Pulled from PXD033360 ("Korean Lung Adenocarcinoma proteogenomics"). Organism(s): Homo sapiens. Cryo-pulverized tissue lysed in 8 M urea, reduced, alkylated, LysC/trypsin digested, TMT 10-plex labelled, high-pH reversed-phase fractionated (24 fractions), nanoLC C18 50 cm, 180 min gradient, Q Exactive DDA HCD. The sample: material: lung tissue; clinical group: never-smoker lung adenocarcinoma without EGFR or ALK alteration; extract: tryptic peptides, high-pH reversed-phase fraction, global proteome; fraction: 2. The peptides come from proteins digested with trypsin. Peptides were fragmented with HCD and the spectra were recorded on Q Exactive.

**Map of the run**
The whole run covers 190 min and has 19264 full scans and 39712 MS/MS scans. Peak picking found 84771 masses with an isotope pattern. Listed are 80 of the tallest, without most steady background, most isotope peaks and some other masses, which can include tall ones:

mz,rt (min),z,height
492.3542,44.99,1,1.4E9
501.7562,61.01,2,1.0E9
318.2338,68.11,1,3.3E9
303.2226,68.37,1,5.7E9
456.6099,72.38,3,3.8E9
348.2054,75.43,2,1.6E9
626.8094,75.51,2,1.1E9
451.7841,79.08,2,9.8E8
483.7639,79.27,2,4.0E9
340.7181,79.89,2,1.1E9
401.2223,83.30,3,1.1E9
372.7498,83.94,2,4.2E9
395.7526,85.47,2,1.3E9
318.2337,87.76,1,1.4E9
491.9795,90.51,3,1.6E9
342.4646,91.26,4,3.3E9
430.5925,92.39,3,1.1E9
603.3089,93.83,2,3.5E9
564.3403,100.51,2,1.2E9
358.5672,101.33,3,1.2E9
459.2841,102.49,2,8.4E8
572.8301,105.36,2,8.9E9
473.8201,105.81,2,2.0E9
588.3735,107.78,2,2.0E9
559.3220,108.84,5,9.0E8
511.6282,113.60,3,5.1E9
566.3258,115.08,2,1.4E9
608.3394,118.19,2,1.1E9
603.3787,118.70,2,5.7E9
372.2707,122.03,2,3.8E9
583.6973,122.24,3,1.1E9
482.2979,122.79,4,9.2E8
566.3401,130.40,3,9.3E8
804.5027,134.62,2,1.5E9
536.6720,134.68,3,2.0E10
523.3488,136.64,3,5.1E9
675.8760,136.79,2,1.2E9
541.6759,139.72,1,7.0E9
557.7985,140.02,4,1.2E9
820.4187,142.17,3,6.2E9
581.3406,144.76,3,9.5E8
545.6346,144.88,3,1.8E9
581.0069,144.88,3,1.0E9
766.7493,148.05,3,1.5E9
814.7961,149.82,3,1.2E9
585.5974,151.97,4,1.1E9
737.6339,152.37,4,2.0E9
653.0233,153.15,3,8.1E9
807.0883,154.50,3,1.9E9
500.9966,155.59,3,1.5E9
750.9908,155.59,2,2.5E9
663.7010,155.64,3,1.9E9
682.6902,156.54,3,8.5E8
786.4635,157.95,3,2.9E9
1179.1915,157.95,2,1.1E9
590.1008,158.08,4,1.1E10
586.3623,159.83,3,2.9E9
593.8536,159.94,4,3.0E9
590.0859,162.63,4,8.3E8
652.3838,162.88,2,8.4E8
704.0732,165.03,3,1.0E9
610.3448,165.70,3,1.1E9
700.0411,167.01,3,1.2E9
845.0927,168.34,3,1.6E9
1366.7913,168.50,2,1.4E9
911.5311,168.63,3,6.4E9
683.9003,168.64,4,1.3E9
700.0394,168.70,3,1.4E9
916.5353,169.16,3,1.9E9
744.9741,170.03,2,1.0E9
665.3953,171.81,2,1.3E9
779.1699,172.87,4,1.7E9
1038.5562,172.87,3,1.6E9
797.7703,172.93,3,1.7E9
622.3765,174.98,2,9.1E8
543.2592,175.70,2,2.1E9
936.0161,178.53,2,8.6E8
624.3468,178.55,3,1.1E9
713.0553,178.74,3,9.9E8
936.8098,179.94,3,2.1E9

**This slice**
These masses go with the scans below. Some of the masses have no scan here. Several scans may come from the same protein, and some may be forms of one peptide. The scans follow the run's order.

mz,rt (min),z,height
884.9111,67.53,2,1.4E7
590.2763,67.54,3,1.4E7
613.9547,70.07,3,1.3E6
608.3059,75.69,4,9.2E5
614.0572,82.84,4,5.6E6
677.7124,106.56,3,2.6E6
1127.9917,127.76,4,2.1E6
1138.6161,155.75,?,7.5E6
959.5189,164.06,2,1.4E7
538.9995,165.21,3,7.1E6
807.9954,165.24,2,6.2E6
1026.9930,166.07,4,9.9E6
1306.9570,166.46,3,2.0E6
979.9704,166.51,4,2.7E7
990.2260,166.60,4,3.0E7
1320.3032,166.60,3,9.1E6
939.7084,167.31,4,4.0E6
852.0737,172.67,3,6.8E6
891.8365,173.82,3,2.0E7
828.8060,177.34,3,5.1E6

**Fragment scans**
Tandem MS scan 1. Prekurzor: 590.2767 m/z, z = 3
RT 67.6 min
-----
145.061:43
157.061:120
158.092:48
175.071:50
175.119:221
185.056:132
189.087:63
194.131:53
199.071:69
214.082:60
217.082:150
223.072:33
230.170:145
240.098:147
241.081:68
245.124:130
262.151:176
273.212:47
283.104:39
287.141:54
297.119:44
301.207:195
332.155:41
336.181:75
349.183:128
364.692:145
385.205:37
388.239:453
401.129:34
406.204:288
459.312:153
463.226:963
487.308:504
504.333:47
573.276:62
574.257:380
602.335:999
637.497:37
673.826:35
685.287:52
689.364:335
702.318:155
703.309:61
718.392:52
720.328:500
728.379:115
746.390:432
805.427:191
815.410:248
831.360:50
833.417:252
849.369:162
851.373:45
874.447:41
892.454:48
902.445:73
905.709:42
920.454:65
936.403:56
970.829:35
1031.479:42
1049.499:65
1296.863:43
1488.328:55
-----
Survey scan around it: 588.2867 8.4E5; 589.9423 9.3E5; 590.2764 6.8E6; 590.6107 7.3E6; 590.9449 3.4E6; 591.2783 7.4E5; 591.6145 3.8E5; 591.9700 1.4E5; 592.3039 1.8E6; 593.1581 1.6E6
Matched peaks: 175.119 y(1) | 262.151 y(2) | 349.183 y(3) | 406.204 y(4) | 463.226 y(5) | 720.328 y(7) | 849.369 y(8) | 936.403 y(9) | 301.207 b(1) | 388.239 b(2) | 487.308 b(3) | 602.335 b(4) | 689.364 b(5) | 746.390 b(6) | 833.417 b(7) | 920.454 b(8) | 1049.499 b(9) | 158.092 y(1)-NH3 | 245.124 y(2)-NH3 | 332.155 y(3)-NH3 | 573.276 y(6)-H2O | 574.257 y(6)-NH3 | 287.141 y(6)-H2O^2 | 702.318 y(7)-H2O | 831.360 y(8)-H2O | 728.379 b(6)-H2O | 815.410 b(7)-H2O | 902.445 b(8)-H2O | 1031.479 b(9)-H2O | 273.212 a(1) | 459.312 a(3) | 718.392 a(6) | 805.427 a(7) | 892.454 a(8) | 145.061 SG internal | 157.061 SS-H2O internal | 175.071 SS internal | 189.087 SE-CO internal | 199.071 SE-H2O internal | 217.082 SE internal | 230.170 intact tag
Peptide call: [TMT6plex]-ASVDSGSSEEQGGSSR (prob. 0.99)
Source protein: Polymeric immunoglobulin receptor (PIGR, P01833)

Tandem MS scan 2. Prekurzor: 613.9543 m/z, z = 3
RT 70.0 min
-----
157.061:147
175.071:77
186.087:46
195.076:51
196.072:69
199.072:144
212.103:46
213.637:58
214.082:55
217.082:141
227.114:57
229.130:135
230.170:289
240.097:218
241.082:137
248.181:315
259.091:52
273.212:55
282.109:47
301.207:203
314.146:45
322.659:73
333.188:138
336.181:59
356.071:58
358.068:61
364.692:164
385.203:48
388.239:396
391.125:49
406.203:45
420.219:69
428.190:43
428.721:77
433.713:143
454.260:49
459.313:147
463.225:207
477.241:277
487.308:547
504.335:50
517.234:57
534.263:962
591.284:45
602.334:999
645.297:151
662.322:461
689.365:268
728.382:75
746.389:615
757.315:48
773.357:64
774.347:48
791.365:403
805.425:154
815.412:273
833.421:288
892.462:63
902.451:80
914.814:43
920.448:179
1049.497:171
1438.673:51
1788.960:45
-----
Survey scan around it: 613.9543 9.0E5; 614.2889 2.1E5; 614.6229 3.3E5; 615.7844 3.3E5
Compared with scan 1, this peptide measures about 71.03 Da heavier. Recurring here: scan 1's b(2), b(3), b(4), b(5), b(6), b(7), b(8) and b(9). Moved by the same mass: that scan's y(2) to 333.188 (y(3) here), y(3) to 420.219 (y(4) here), y(4) to 477.241 (y(5) here), y(5) to 534.263 (y(6) here), y(7) to 791.365 (y(8) here).
Matched peaks: 333.188 y(3) | 420.219 y(4) | 477.241 y(5) | 534.263 y(6) | 662.322 y(7) | 791.365 y(8) | 301.207 b(1) | 388.239 b(2) | 487.308 b(3) | 602.334 b(4) | 689.365 b(5) | 746.389 b(6) | 833.421 b(7) | 920.448 b(8) | 1049.497 b(9) | 229.130 y(2)-NH3 | 517.234 y(6)-NH3 | 645.297 y(7)-NH3 | 322.659 y(7)-H2O^2 | 773.357 y(8)-H2O | 728.382 b(6)-H2O | 815.412 b(7)-H2O | 273.212 a(1) | 459.313 a(3) | 805.425 a(7) | 892.462 a(8) | 157.061 SS-H2O internal | 175.071 SS internal | 186.087 QG internal | 199.072 SE-H2O internal | 217.082 SE internal | 241.082 EE-H2O internal | 259.091 EE internal | 230.170 intact tag
Peptide call: [TMT6plex]-ASVDSGSSEEQGGSSRA (prob. 0.99)
Source protein: Polymeric immunoglobulin receptor (PIGR, P01833)

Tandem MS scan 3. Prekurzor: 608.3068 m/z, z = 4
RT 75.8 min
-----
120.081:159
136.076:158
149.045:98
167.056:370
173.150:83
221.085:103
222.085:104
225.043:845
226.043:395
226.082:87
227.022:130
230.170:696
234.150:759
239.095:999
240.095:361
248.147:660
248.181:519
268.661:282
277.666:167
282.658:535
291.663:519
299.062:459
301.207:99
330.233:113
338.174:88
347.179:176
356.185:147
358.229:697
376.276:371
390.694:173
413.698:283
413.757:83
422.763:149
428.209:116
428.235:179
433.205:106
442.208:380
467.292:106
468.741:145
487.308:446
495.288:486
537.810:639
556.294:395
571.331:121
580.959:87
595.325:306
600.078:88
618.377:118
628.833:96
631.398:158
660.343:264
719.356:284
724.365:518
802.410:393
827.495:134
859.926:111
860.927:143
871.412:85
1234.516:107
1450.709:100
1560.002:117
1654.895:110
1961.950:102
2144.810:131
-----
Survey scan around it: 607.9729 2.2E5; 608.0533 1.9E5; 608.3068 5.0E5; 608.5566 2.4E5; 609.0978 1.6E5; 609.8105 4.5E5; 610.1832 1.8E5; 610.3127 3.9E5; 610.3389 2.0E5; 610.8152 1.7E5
Matched peaks: 376.276 y(1) | 631.398 y(4) | 422.763 y(6)^2 | 537.810 y(8)^2 | 595.325 y(9)^2 | 724.365 y(11)^2 | 802.410 y(13)^2 | 859.926 y(14)^2 | 301.207 b(1) | 358.229 b(2) | 495.288 b(3) | 248.147 b(3)^2 | 291.663 b(4)^2 | 356.185 b(5)^2 | 413.698 b(6)^2 | 442.208 b(7)^2 | 827.495 y(6)-NH3 | 413.757 y(6)-H2O^2 | 282.658 b(4)-H2O^2 | 347.179 b(5)-H2O^2 | 433.205 b(7)-H2O^2 | 330.233 a(2) | 467.292 a(3) | 230.170 intact tag
Peptide call: [TMT6plex]-AGHSEN[Deamidated]GVEEDTEGRTGPK[TMT6plex] with an M+1 precursor (prob. 0.90)
Source protein: Opioid growth factor receptor (OGFR, Q9NZT2)

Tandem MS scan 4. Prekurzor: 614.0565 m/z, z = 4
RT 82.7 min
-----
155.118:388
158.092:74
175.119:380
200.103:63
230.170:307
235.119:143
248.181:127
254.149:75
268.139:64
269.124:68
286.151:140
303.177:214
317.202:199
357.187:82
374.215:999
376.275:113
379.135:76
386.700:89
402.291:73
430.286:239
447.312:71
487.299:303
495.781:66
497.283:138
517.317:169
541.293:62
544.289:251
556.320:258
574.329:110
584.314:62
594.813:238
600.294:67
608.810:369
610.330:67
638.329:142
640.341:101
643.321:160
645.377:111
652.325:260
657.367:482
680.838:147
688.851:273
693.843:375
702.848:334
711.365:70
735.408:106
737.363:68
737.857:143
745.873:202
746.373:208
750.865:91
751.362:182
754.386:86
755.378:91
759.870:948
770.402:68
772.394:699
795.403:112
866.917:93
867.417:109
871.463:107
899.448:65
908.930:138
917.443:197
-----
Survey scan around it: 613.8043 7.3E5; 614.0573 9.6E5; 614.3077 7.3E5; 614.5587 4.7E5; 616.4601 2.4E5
Matched peaks: 175.119 y(1) | 303.177 y(2) | 374.215 y(3) | 487.299 y(4) | 574.329 y(5) | 317.202 b(1) | 430.286 b(2) | 517.317 b(3) | 645.377 b(4) | 544.289 b(8)^2 | 608.810 b(9)^2 | 652.325 b(10)^2 | 702.848 b(11)^2 | 759.870 b(12)^2 | 866.917 b(14)^2 | 158.092 y(1)-NH3 | 286.151 y(2)-NH3 | 357.187 y(3)-NH3 | 556.320 y(5)-H2O | 657.367 y(6)-CH4SO | 772.394 y(7)-CH4SO | 871.463 y(8)-CH4SO | 917.443 y(8)-H2O | 600.294 b(9)-NH3^2 | 643.321 b(10)-H2O^2 | 693.843 b(11)-H2O^2 | 750.865 b(12)-H2O^2 | 751.362 b(12)-NH3^2 | 402.291 a(2) | 200.103 AQ internal | 230.170 intact tag | 867.417 b(14)^2 13C
Peptide call: [TMT6plex]-SLSQGNRDESTNVDM[Oxidation]SLAQR (prob. 0.90)
Source protein: Annexin A11 (ANXA11, P50995)

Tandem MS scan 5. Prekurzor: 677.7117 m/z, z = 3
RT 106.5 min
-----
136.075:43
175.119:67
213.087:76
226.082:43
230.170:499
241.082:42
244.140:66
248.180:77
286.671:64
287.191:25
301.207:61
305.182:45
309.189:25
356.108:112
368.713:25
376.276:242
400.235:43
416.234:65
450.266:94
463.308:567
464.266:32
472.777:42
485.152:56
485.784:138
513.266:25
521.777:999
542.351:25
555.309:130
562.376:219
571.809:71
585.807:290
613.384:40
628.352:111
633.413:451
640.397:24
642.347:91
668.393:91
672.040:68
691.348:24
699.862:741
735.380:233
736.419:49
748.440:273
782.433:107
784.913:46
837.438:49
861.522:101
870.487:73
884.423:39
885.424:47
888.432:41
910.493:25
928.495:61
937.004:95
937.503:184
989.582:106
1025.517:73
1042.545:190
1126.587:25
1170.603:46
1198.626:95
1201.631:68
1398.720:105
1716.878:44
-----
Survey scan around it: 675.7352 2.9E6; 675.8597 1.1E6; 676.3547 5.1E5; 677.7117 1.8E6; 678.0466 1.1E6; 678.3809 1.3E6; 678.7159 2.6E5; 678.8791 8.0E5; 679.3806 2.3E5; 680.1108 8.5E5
Matched peaks: 376.276 y(1) | 463.308 y(2) | 562.376 y(3) | 633.413 y(4) | 748.440 y(5) | 861.522 y(6) | 989.582 y(7) | 287.191 b(1) | 416.234 b(2) | 286.671 b(3)^2 | 400.235 b(5)^2 | 464.266 b(6)^2 | 1042.545 b(7) | 521.777 b(7)^2 | 1170.603 b(8) | 585.807 b(8)^2 | 642.347 b(9)^2 | 1398.720 b(10) | 699.862 b(10)^2 | 735.380 b(11)^2 | 784.913 b(12)^2 | 555.309 b(3)-NH3 | 668.393 b(4)-NH3 | 782.433 b(5)-NH3 | 910.493 b(6)-NH3 | 1025.517 b(7)-NH3 | 513.266 b(7)-NH3^2 | 691.348 b(10)-NH3^2 | 672.040 precursor-NH3^3 | 230.170 intact tag
Peptide call: [TMT6plex]-GERLNQDQLDAVSK[TMT6plex] (prob. 0.99)
Source protein: Caprin-1 (CAPRIN1, Q14444)

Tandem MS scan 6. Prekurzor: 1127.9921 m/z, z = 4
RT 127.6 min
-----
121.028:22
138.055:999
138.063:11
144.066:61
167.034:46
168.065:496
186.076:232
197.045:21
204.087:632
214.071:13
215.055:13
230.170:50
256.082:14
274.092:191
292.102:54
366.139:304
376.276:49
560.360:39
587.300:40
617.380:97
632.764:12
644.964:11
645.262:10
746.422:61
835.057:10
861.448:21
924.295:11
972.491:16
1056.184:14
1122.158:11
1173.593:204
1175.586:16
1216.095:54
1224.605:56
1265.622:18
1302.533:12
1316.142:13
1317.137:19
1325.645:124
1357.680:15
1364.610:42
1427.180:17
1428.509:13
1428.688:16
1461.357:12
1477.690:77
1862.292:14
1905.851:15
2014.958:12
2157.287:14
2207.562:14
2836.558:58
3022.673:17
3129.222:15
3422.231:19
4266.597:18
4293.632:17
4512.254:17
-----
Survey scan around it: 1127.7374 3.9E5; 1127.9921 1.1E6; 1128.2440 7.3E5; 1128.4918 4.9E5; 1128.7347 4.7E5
Matched peaks: 376.276 y(1) | 560.360 y(3) | 617.380 y(4) | 746.422 y(5) | 861.448 y(6) | 1173.593 y(9) | 587.300 y(9)^2 | 138.055 HexNAc fragment oxonium | 144.066 HexNAc fragment oxonium | 168.065 HexNAc-2H2O oxonium | 186.076 HexNAc-H2O oxonium | 204.087 HexNAc oxonium | 366.139 HexHexNAc oxonium | 1325.645 Y1^2 | 1427.180 Y2^2 | 230.170 intact tag
Peptide call: [TMT6plex]-WNNTGC[Carbamidomethyl]QALPSQDEGPSK[TMT6plex] with an N-glycan of about 2061 Da, composition not settled, taking the precursor as the M+1 isotope peak (prob. 0.90)
Source protein: Polymeric immunoglobulin receptor (PIGR, P01833)

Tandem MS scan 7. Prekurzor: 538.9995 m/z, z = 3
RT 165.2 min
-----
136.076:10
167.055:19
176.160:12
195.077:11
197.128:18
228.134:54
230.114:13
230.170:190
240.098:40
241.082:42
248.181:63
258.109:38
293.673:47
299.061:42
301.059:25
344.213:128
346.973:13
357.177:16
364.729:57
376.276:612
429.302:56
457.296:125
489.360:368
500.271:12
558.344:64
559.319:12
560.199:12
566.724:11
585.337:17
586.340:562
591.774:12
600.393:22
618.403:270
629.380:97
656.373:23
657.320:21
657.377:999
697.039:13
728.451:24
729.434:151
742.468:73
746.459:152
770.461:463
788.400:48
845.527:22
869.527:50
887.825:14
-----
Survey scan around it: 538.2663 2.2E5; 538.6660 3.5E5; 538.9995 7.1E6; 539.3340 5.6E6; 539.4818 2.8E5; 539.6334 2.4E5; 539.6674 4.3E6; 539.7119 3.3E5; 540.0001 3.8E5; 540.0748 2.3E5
Matched peaks: 376.276 y(1) | 489.360 y(2) | 618.403 y(3) | 746.459 y(4) | 845.527 y(5) | 344.213 b(1) | 457.296 b(2) | 586.340 b(3) | 657.377 b(4) | 770.461 b(5) | 869.527 b(6) | 600.393 y(3)-H2O | 728.451 y(4)-H2O | 729.434 y(4)-NH3 | 364.729 y(4)-H2O^2 | 429.302 a(2) | 558.344 a(3) | 629.380 a(4) | 742.468 a(5) | 228.134 VQ internal | 230.114 QE-CO internal | 240.098 QE-H2O internal | 258.109 QE internal | 357.177 VQE internal | 230.170 intact tag
Peptide call: [TMT6plex]-NLEAIVQEIK[TMT6plex] (prob. 0.99)
Source protein: NADP-dependent malic enzyme (ME1, P48163)

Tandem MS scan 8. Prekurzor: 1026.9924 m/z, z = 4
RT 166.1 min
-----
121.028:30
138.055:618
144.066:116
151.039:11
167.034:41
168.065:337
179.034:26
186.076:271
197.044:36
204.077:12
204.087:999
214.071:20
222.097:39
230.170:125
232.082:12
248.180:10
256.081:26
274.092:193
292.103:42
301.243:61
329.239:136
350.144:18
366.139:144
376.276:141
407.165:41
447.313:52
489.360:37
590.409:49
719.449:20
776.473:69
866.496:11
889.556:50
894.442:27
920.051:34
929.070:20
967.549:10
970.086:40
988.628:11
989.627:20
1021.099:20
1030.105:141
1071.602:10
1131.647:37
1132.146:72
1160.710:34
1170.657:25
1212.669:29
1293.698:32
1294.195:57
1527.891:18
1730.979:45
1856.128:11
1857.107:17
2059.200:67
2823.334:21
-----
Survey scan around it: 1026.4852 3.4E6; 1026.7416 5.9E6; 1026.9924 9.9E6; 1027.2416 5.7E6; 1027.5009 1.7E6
Matched peaks: 376.276 y(1) | 489.360 y(2) | 590.409 y(3) | 719.449 y(4) | 776.473 y(5) | 889.556 y(6) | 988.628 y(7) | 1160.710 y(9) | 1527.891 y(13) | 329.239 b(1) | 301.243 a(1) | 138.055 HexNAc fragment oxonium | 144.066 HexNAc fragment oxonium | 168.065 HexNAc-2H2O oxonium | 186.076 HexNAc-H2O oxonium | 204.087 HexNAc oxonium | 274.092 NeuAc-H2O oxonium | 292.103 NeuAc oxonium | 366.139 HexHexNAc oxonium | 1030.105 Y1^2 | 1131.647 Y2^2 | 1212.669 Y3^2 | 1293.698 Y4^2 | 1856.128 Y0 | 2059.200 Y1 | 230.170 intact tag | 1132.146 Y2^2 13C | 1294.195 Y4^2 13C
Peptide call: [TMT6plex]-VPGNVTAVLGETLK[TMT6plex] with an N-glycan of about 2247 Da, composition not settled, taking the precursor as the M+2 isotope peak (prob. 0.90)
Source protein: Polymeric immunoglobulin receptor (PIGR, P01833)

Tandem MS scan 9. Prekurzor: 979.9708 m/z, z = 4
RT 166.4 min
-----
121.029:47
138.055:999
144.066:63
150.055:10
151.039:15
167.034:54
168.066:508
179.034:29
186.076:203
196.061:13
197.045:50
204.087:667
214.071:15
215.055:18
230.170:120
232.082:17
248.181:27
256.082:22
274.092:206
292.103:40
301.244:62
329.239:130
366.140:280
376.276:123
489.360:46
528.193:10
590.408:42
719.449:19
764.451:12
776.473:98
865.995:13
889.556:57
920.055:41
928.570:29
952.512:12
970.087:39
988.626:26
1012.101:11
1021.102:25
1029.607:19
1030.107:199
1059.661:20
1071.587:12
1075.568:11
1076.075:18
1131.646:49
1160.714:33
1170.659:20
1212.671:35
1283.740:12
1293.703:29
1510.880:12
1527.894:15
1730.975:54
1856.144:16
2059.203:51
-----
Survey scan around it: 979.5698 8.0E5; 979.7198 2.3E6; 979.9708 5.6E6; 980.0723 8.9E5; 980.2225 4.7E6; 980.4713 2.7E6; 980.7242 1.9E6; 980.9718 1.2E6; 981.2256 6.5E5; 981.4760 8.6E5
Matched peaks: 376.276 y(1) | 489.360 y(2) | 590.408 y(3) | 719.449 y(4) | 776.473 y(5) | 889.556 y(6) | 988.626 y(7) | 1059.661 y(8) | 1160.714 y(9) | 1527.894 y(13) | 764.451 y(13)^2 | 329.239 b(1) | 1510.880 y(13)-NH3 | 301.244 a(1) | 138.055 HexNAc fragment oxonium | 144.066 HexNAc fragment oxonium | 168.066 HexNAc-2H2O oxonium | 186.076 HexNAc-H2O oxonium | 204.087 HexNAc oxonium | 366.140 HexHexNAc oxonium | 528.193 Hex2HexNAc oxonium | 928.570 Y0^2 | 1030.107 Y1^2 | 1131.646 Y2^2 | 1212.671 Y3^2 | 1293.703 Y4^2 | 2059.203 Y1 | 230.170 intact tag
Peptide call: [TMT6plex]-VPGNVTAVLGETLK[TMT6plex], glycosylated (about 2061 Da of glycan, composition uncertain) (prob. 0.90)
Source protein: Polymeric immunoglobulin receptor (PIGR, P01833)

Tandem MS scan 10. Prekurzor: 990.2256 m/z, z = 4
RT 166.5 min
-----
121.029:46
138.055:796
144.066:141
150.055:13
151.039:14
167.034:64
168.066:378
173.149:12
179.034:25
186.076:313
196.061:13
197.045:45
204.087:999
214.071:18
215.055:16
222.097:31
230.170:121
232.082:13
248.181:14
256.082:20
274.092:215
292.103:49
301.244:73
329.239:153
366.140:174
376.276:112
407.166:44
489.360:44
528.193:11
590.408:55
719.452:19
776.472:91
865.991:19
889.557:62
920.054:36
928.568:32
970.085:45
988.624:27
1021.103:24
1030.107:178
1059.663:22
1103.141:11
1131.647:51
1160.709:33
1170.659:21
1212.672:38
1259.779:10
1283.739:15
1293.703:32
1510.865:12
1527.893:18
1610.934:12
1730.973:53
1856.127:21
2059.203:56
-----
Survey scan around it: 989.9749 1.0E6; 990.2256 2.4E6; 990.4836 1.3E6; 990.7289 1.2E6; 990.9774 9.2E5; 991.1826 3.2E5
Matched peaks: 376.276 y(1) | 489.360 y(2) | 590.408 y(3) | 719.452 y(4) | 776.472 y(5) | 889.557 y(6) | 988.624 y(7) | 1059.663 y(8) | 1160.709 y(9) | 1259.779 y(10) | 1527.893 y(13) | 329.239 b(1) | 1510.865 y(13)-NH3 | 301.244 a(1) | 138.055 HexNAc fragment oxonium | 144.066 HexNAc fragment oxonium | 168.066 HexNAc-2H2O oxonium | 186.076 HexNAc-H2O oxonium | 204.087 HexNAc oxonium | 274.092 NeuAc-H2O oxonium | 292.103 NeuAc oxonium | 366.140 HexHexNAc oxonium | 528.193 Hex2HexNAc oxonium | 928.568 Y0^2 | 1030.107 Y1^2 | 1103.141 Y1+Fuc^2 | 1131.647 Y2^2 | 1212.672 Y3^2 | 1293.703 Y4^2 | 1856.127 Y0 | 2059.203 Y1 | 230.170 intact tag
Peptide call: [TMT6plex]-VPGN[Glycan:HexNAc5Hex4Fuc1NeuAc1]VTAVLGETLK[TMT6plex] with an M+1 precursor (prob. 0.90)
Source protein: Polymeric immunoglobulin receptor (PIGR, P01833)

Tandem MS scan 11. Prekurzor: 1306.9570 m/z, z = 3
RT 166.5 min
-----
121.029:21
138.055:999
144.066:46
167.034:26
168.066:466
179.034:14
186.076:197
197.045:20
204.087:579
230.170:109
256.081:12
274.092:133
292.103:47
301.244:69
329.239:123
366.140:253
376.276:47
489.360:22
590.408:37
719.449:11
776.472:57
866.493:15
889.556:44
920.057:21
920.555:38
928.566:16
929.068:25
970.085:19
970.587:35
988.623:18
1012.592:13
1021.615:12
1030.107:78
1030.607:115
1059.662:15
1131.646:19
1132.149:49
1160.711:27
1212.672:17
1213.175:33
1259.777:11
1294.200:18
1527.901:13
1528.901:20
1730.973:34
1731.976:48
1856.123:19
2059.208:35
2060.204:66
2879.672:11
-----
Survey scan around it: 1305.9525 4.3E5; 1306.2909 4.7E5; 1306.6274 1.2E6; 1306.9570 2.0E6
Matched peaks: 376.276 y(1) | 489.360 y(2) | 590.408 y(3) | 719.449 y(4) | 776.472 y(5) | 889.556 y(6) | 988.623 y(7) | 1059.662 y(8) | 1160.711 y(9) | 1259.777 y(10) | 1527.901 y(13) | 329.239 b(1) | 301.244 a(1) | 138.055 HexNAc fragment oxonium | 144.066 HexNAc fragment oxonium | 168.066 HexNAc-2H2O oxonium | 186.076 HexNAc-H2O oxonium | 204.087 HexNAc oxonium | 366.140 HexHexNAc oxonium | 928.566 Y0^2 | 1030.107 Y1^2 | 1131.646 Y2^2 | 1212.672 Y3^2 | 1856.123 Y0 | 2059.208 Y1 | 230.170 intact tag | 929.068 Y0^2 13C | 1030.607 Y1^2 13C | 1132.149 Y2^2 13C | 1213.175 Y3^2 13C | 1528.901 y(13) 13C | 2060.204 Y1 13C
Peptide call: [TMT6plex]-VPGNVTAVLGETLK[TMT6plex] with an N-glycan of about 2061 Da, composition not settled, taking the precursor as the M+2 isotope peak (prob. 0.90)
Source protein: Polymeric immunoglobulin receptor (PIGR, P01833)

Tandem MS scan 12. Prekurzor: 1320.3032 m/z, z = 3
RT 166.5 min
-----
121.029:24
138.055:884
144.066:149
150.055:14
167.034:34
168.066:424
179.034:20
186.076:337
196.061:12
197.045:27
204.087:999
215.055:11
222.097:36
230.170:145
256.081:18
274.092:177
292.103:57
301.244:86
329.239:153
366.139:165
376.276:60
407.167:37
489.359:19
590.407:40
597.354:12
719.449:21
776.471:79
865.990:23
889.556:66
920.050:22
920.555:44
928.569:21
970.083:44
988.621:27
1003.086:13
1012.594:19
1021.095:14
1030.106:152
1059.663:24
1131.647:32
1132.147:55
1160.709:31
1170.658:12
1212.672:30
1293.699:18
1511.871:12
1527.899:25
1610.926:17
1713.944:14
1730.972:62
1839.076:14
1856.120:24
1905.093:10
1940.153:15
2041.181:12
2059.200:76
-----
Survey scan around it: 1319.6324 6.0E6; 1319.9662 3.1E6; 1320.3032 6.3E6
Matched peaks: 376.276 y(1) | 489.359 y(2) | 590.407 y(3) | 719.449 y(4) | 776.471 y(5) | 889.556 y(6) | 988.621 y(7) | 1059.663 y(8) | 1160.709 y(9) | 1527.899 y(13) | 329.239 b(1) | 597.354 b(4) | 301.244 a(1) | 138.055 HexNAc fragment oxonium | 144.066 HexNAc fragment oxonium | 168.066 HexNAc-2H2O oxonium | 186.076 HexNAc-H2O oxonium | 204.087 HexNAc oxonium | 366.139 HexHexNAc oxonium | 928.569 Y0^2 | 1030.106 Y1^2 | 1131.647 Y2^2 | 1212.672 Y3^2 | 1293.699 Y4^2 | 1856.120 Y0 | 2059.200 Y1 | 230.170 intact tag | 1132.147 Y2^2 13C
Peptide call: [TMT6plex]-VPGNVTAVLGETLK[TMT6plex] with an N-glycan of about 2102 Da, composition not settled, taking the precursor as the M+1 isotope peak (prob. 0.90)
Source protein: Polymeric immunoglobulin receptor (PIGR, P01833)

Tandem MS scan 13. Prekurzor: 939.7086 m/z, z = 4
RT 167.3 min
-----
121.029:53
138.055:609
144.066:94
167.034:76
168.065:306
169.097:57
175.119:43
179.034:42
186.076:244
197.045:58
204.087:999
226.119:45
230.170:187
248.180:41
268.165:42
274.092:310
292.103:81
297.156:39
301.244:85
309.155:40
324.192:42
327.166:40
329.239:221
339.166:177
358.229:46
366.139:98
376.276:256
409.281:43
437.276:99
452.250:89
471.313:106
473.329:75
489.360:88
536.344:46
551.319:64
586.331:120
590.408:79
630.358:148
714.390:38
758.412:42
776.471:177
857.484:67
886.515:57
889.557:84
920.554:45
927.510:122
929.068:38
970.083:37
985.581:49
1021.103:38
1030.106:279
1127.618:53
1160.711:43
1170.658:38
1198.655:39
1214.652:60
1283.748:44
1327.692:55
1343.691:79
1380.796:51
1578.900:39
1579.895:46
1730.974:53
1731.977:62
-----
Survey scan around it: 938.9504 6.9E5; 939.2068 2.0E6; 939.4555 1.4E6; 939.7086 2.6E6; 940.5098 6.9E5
Matched peaks: no ion series assigned
Peptide call: not identified

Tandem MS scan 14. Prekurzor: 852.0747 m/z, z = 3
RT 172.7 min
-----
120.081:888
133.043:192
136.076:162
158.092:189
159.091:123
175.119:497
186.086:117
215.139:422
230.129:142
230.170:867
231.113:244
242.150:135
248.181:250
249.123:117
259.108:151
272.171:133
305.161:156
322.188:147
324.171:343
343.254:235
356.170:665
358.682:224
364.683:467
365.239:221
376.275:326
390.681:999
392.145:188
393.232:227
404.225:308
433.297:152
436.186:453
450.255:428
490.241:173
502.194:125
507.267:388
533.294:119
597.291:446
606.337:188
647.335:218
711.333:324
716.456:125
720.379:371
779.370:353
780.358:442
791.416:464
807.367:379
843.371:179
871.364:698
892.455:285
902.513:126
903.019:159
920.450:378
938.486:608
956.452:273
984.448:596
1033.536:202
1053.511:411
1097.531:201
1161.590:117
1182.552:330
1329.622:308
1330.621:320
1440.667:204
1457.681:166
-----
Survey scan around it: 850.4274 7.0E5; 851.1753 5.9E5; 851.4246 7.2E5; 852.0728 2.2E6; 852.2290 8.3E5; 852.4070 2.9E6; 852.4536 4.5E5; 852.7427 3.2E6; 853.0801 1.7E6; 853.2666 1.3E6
Matched peaks: 175.119 y(1) | 322.188 y(2) | 507.267 y(4) | 606.337 y(5) | 720.379 y(6) | 791.416 y(7) | 938.486 y(8) | 1053.511 y(9) | 1182.552 y(10) | 1329.622 y(11) | 1457.681 y(12) | 393.232 b(1) | 450.255 b(2) | 597.291 b(3) | 711.333 b(4) | 871.364 b(5) | 984.448 b(6) | 1097.531 b(7) | 158.092 y(1)-NH3 | 305.161 y(2)-NH3 | 490.241 y(4)-NH3 | 1440.667 y(12)-NH3 | 533.294 b(3)-CH4SO | 647.335 b(4)-CH4SO | 807.367 b(5)-CH4SO | 920.450 b(6)-CH4SO | 1033.536 b(7)-CH4SO | 1161.590 b(8)-CH4SO | 365.239 a(1) | 843.371 a(5) | 956.452 a(6) | 186.086 AN internal | 242.150 IQ internal | 392.145 FED internal | 120.081 Imm-F | 133.043 Imm-C(cam) | 136.076 Imm-Y | 230.170 intact tag | 1330.621 y(11) 13C
Peptide call: [TMT6plex]-YGM[Oxidation]NC[Carbamidomethyl]LIQFEDFANVNAFR (prob. 0.99)
Source protein: NADP-dependent malic enzyme (ME1, P48163)

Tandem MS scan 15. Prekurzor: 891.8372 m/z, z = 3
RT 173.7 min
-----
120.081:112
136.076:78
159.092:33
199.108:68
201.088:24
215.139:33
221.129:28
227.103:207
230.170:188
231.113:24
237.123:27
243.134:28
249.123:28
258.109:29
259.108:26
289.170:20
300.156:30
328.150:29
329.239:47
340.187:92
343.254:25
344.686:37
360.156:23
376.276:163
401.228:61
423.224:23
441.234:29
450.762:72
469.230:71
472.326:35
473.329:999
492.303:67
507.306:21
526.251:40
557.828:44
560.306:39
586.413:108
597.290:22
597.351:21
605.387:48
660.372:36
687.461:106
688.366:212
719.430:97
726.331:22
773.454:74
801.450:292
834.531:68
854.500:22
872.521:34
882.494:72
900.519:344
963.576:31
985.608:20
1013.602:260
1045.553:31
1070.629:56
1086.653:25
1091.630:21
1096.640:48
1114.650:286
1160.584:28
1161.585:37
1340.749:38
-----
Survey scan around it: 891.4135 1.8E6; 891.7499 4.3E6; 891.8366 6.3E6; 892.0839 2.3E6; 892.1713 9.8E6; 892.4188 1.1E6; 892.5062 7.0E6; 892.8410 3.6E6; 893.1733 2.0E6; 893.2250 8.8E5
Matched peaks: 376.276 y(1) | 473.329 y(2) | 586.413 y(3) | 687.461 y(4) | 834.531 y(5) | 963.576 y(6) | 1091.630 y(8) | 343.254 b(1) | 560.306 b(3) | 688.366 b(4) | 801.450 b(5) | 900.519 b(6) | 1013.602 b(7) | 1114.650 b(8) | 1340.749 b(10) | 1096.640 b(8)-H2O | 660.372 a(4) | 773.454 a(5) | 872.521 a(6) | 985.608 a(7) | 1086.653 a(8) | 199.108 TP internal | 201.088 AE internal | 215.139 LT internal | 221.129 FT-CO internal | 227.103 PE internal | 231.113 FT-H2O internal | 243.134 EL internal | 249.123 FT internal | 258.109 EGA internal | 300.156 LEG internal | 328.150 TPE internal | 340.187 PEL internal | 441.234 LTPE internal | 469.230 PELE internal | 526.251 PELEG internal | 597.290 PELEGA internal | 120.081 Imm-F | 230.170 intact tag
Peptide call: [TMT6plex]-LGC[Carbamidomethyl]QIVLTPELEGAEFTLPK[TMT6plex] (prob. 0.99)
Source protein: Ferredoxin-2, mitochondrial (FDX2, Q6P4F2)

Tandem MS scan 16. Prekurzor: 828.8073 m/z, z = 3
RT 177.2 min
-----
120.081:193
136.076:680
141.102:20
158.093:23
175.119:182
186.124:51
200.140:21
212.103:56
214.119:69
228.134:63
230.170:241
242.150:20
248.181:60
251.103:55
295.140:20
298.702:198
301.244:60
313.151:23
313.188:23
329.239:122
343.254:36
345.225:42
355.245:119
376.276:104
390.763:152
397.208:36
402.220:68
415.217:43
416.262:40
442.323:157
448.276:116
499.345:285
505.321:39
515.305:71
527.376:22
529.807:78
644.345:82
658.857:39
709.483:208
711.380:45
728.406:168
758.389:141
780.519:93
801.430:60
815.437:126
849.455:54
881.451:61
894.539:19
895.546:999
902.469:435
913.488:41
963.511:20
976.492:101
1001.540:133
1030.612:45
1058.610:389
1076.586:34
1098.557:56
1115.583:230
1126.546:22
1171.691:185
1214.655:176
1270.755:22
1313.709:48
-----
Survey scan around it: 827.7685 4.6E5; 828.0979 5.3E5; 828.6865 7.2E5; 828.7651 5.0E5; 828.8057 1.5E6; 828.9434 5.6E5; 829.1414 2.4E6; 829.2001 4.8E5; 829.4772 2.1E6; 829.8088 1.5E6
Matched peaks: 175.119 y(1) | 345.225 y(3) | 416.262 y(4) | 728.406 y(7) | 815.437 y(8) | 902.469 y(9) | 1001.540 y(10) | 1115.583 y(11) | 1214.655 y(12) | 1313.709 y(13) | 329.239 b(1) | 442.323 b(2) | 499.345 b(3) | 709.483 b(5) | 780.519 b(6) | 895.546 b(7) | 1058.610 b(8) | 1171.691 b(9) | 1270.755 b(10) | 158.093 y(1)-NH3 | 711.380 y(7)-NH3 | 1098.557 y(11)-NH3 | 301.244 a(1) | 1030.612 a(8) | 186.124 VN-CO internal | 212.103 PN internal | 214.119 VN internal | 242.150 AGL internal | 295.140 PNT-H2O internal | 313.151 PNT internal | 313.188 VVN internal | 397.208 PLAD internal | 136.076 Imm-Y | 230.170 intact tag
Peptide call: [TMT6plex]-VLGPLADYLVVNVSSPNTAGLR (prob. 0.99)
Source protein: Dihydroorotate dehydrogenase (quinone), mitochondrial (DHODH, Q02127)

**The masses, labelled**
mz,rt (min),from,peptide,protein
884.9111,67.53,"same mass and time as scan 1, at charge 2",[TMT6plex]-ASVDSGSSEEQGGSSR,PIGR
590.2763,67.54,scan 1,[TMT6plex]-ASVDSGSSEEQGGSSR,PIGR
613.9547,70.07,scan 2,[TMT6plex]-ASVDSGSSEEQGGSSRA,PIGR
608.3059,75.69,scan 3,[TMT6plex]-AGHSEN[Deamidated]GVEEDTEGRTGPK[TMT6plex] with an M+1 precursor,OGFR
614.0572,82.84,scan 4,[TMT6plex]-SLSQGNRDESTNVDM[Oxidation]SLAQR,ANXA11
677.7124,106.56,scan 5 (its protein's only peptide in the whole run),[TMT6plex]-GERLNQDQLDAVSK[TMT6plex],CAPRIN1 (rests on one peptide)
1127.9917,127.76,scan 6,"[TMT6plex]-WNNTGC[Carbamidomethyl]QALPSQDEGPSK[TMT6plex] plus an N-glycan near 2061 Da; its composition is open, taking the precursor as the M+1 isotope peak",PIGR
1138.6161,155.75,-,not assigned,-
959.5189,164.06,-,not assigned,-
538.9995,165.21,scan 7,[TMT6plex]-NLEAIVQEIK[TMT6plex],ME1
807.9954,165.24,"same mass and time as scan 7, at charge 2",[TMT6plex]-NLEAIVQEIK[TMT6plex],ME1
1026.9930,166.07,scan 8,"[TMT6plex]-VPGNVTAVLGETLK[TMT6plex], glycosylated (about 2247 Da of glycan, composition uncertain), taking the precursor as the M+2 isotope peak",PIGR
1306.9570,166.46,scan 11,"[TMT6plex]-VPGNVTAVLGETLK[TMT6plex] with an N-glycan of about 2061 Da, composition not settled, taking the precursor as the M+2 isotope peak",PIGR
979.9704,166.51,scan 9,"[TMT6plex]-VPGNVTAVLGETLK[TMT6plex], glycosylated (about 2061 Da of glycan, composition uncertain)",PIGR
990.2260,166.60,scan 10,[TMT6plex]-VPGN[Glycan:HexNAc5Hex4Fuc1NeuAc1]VTAVLGETLK[TMT6plex] with an M+1 precursor,PIGR
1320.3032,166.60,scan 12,"[TMT6plex]-VPGNVTAVLGETLK[TMT6plex] carrying about 2102 Da of N-glycan of unsettled composition, taking the precursor as the M+1 isotope peak",PIGR
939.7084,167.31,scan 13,not assigned,-
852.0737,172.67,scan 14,[TMT6plex]-YGM[Oxidation]NC[Carbamidomethyl]LIQFEDFANVNAFR,ME1
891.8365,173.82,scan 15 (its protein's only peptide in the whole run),[TMT6plex]-LGC[Carbamidomethyl]QIVLTPELEGAEFTLPK[TMT6plex],FDX2 (rests on one peptide)
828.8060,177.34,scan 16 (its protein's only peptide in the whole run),[TMT6plex]-VLGPLADYLVVNVSSPNTAGLR,DHODH (rests on one peptide)

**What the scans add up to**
- Scans 1, 2, 6, 8, 9, 10, 11 and 12: 4 peptides of Polymeric immunoglobulin receptor (PIGR, P01833). These scans cover residues 466-479, 498-515 and 623-639 of its 764 residues.
- Scans 7 and 14: 2 peptides of NADP-dependent malic enzyme (ME1, P48163). These scans cover residues 236-254 and 363-372 of its 572 residues.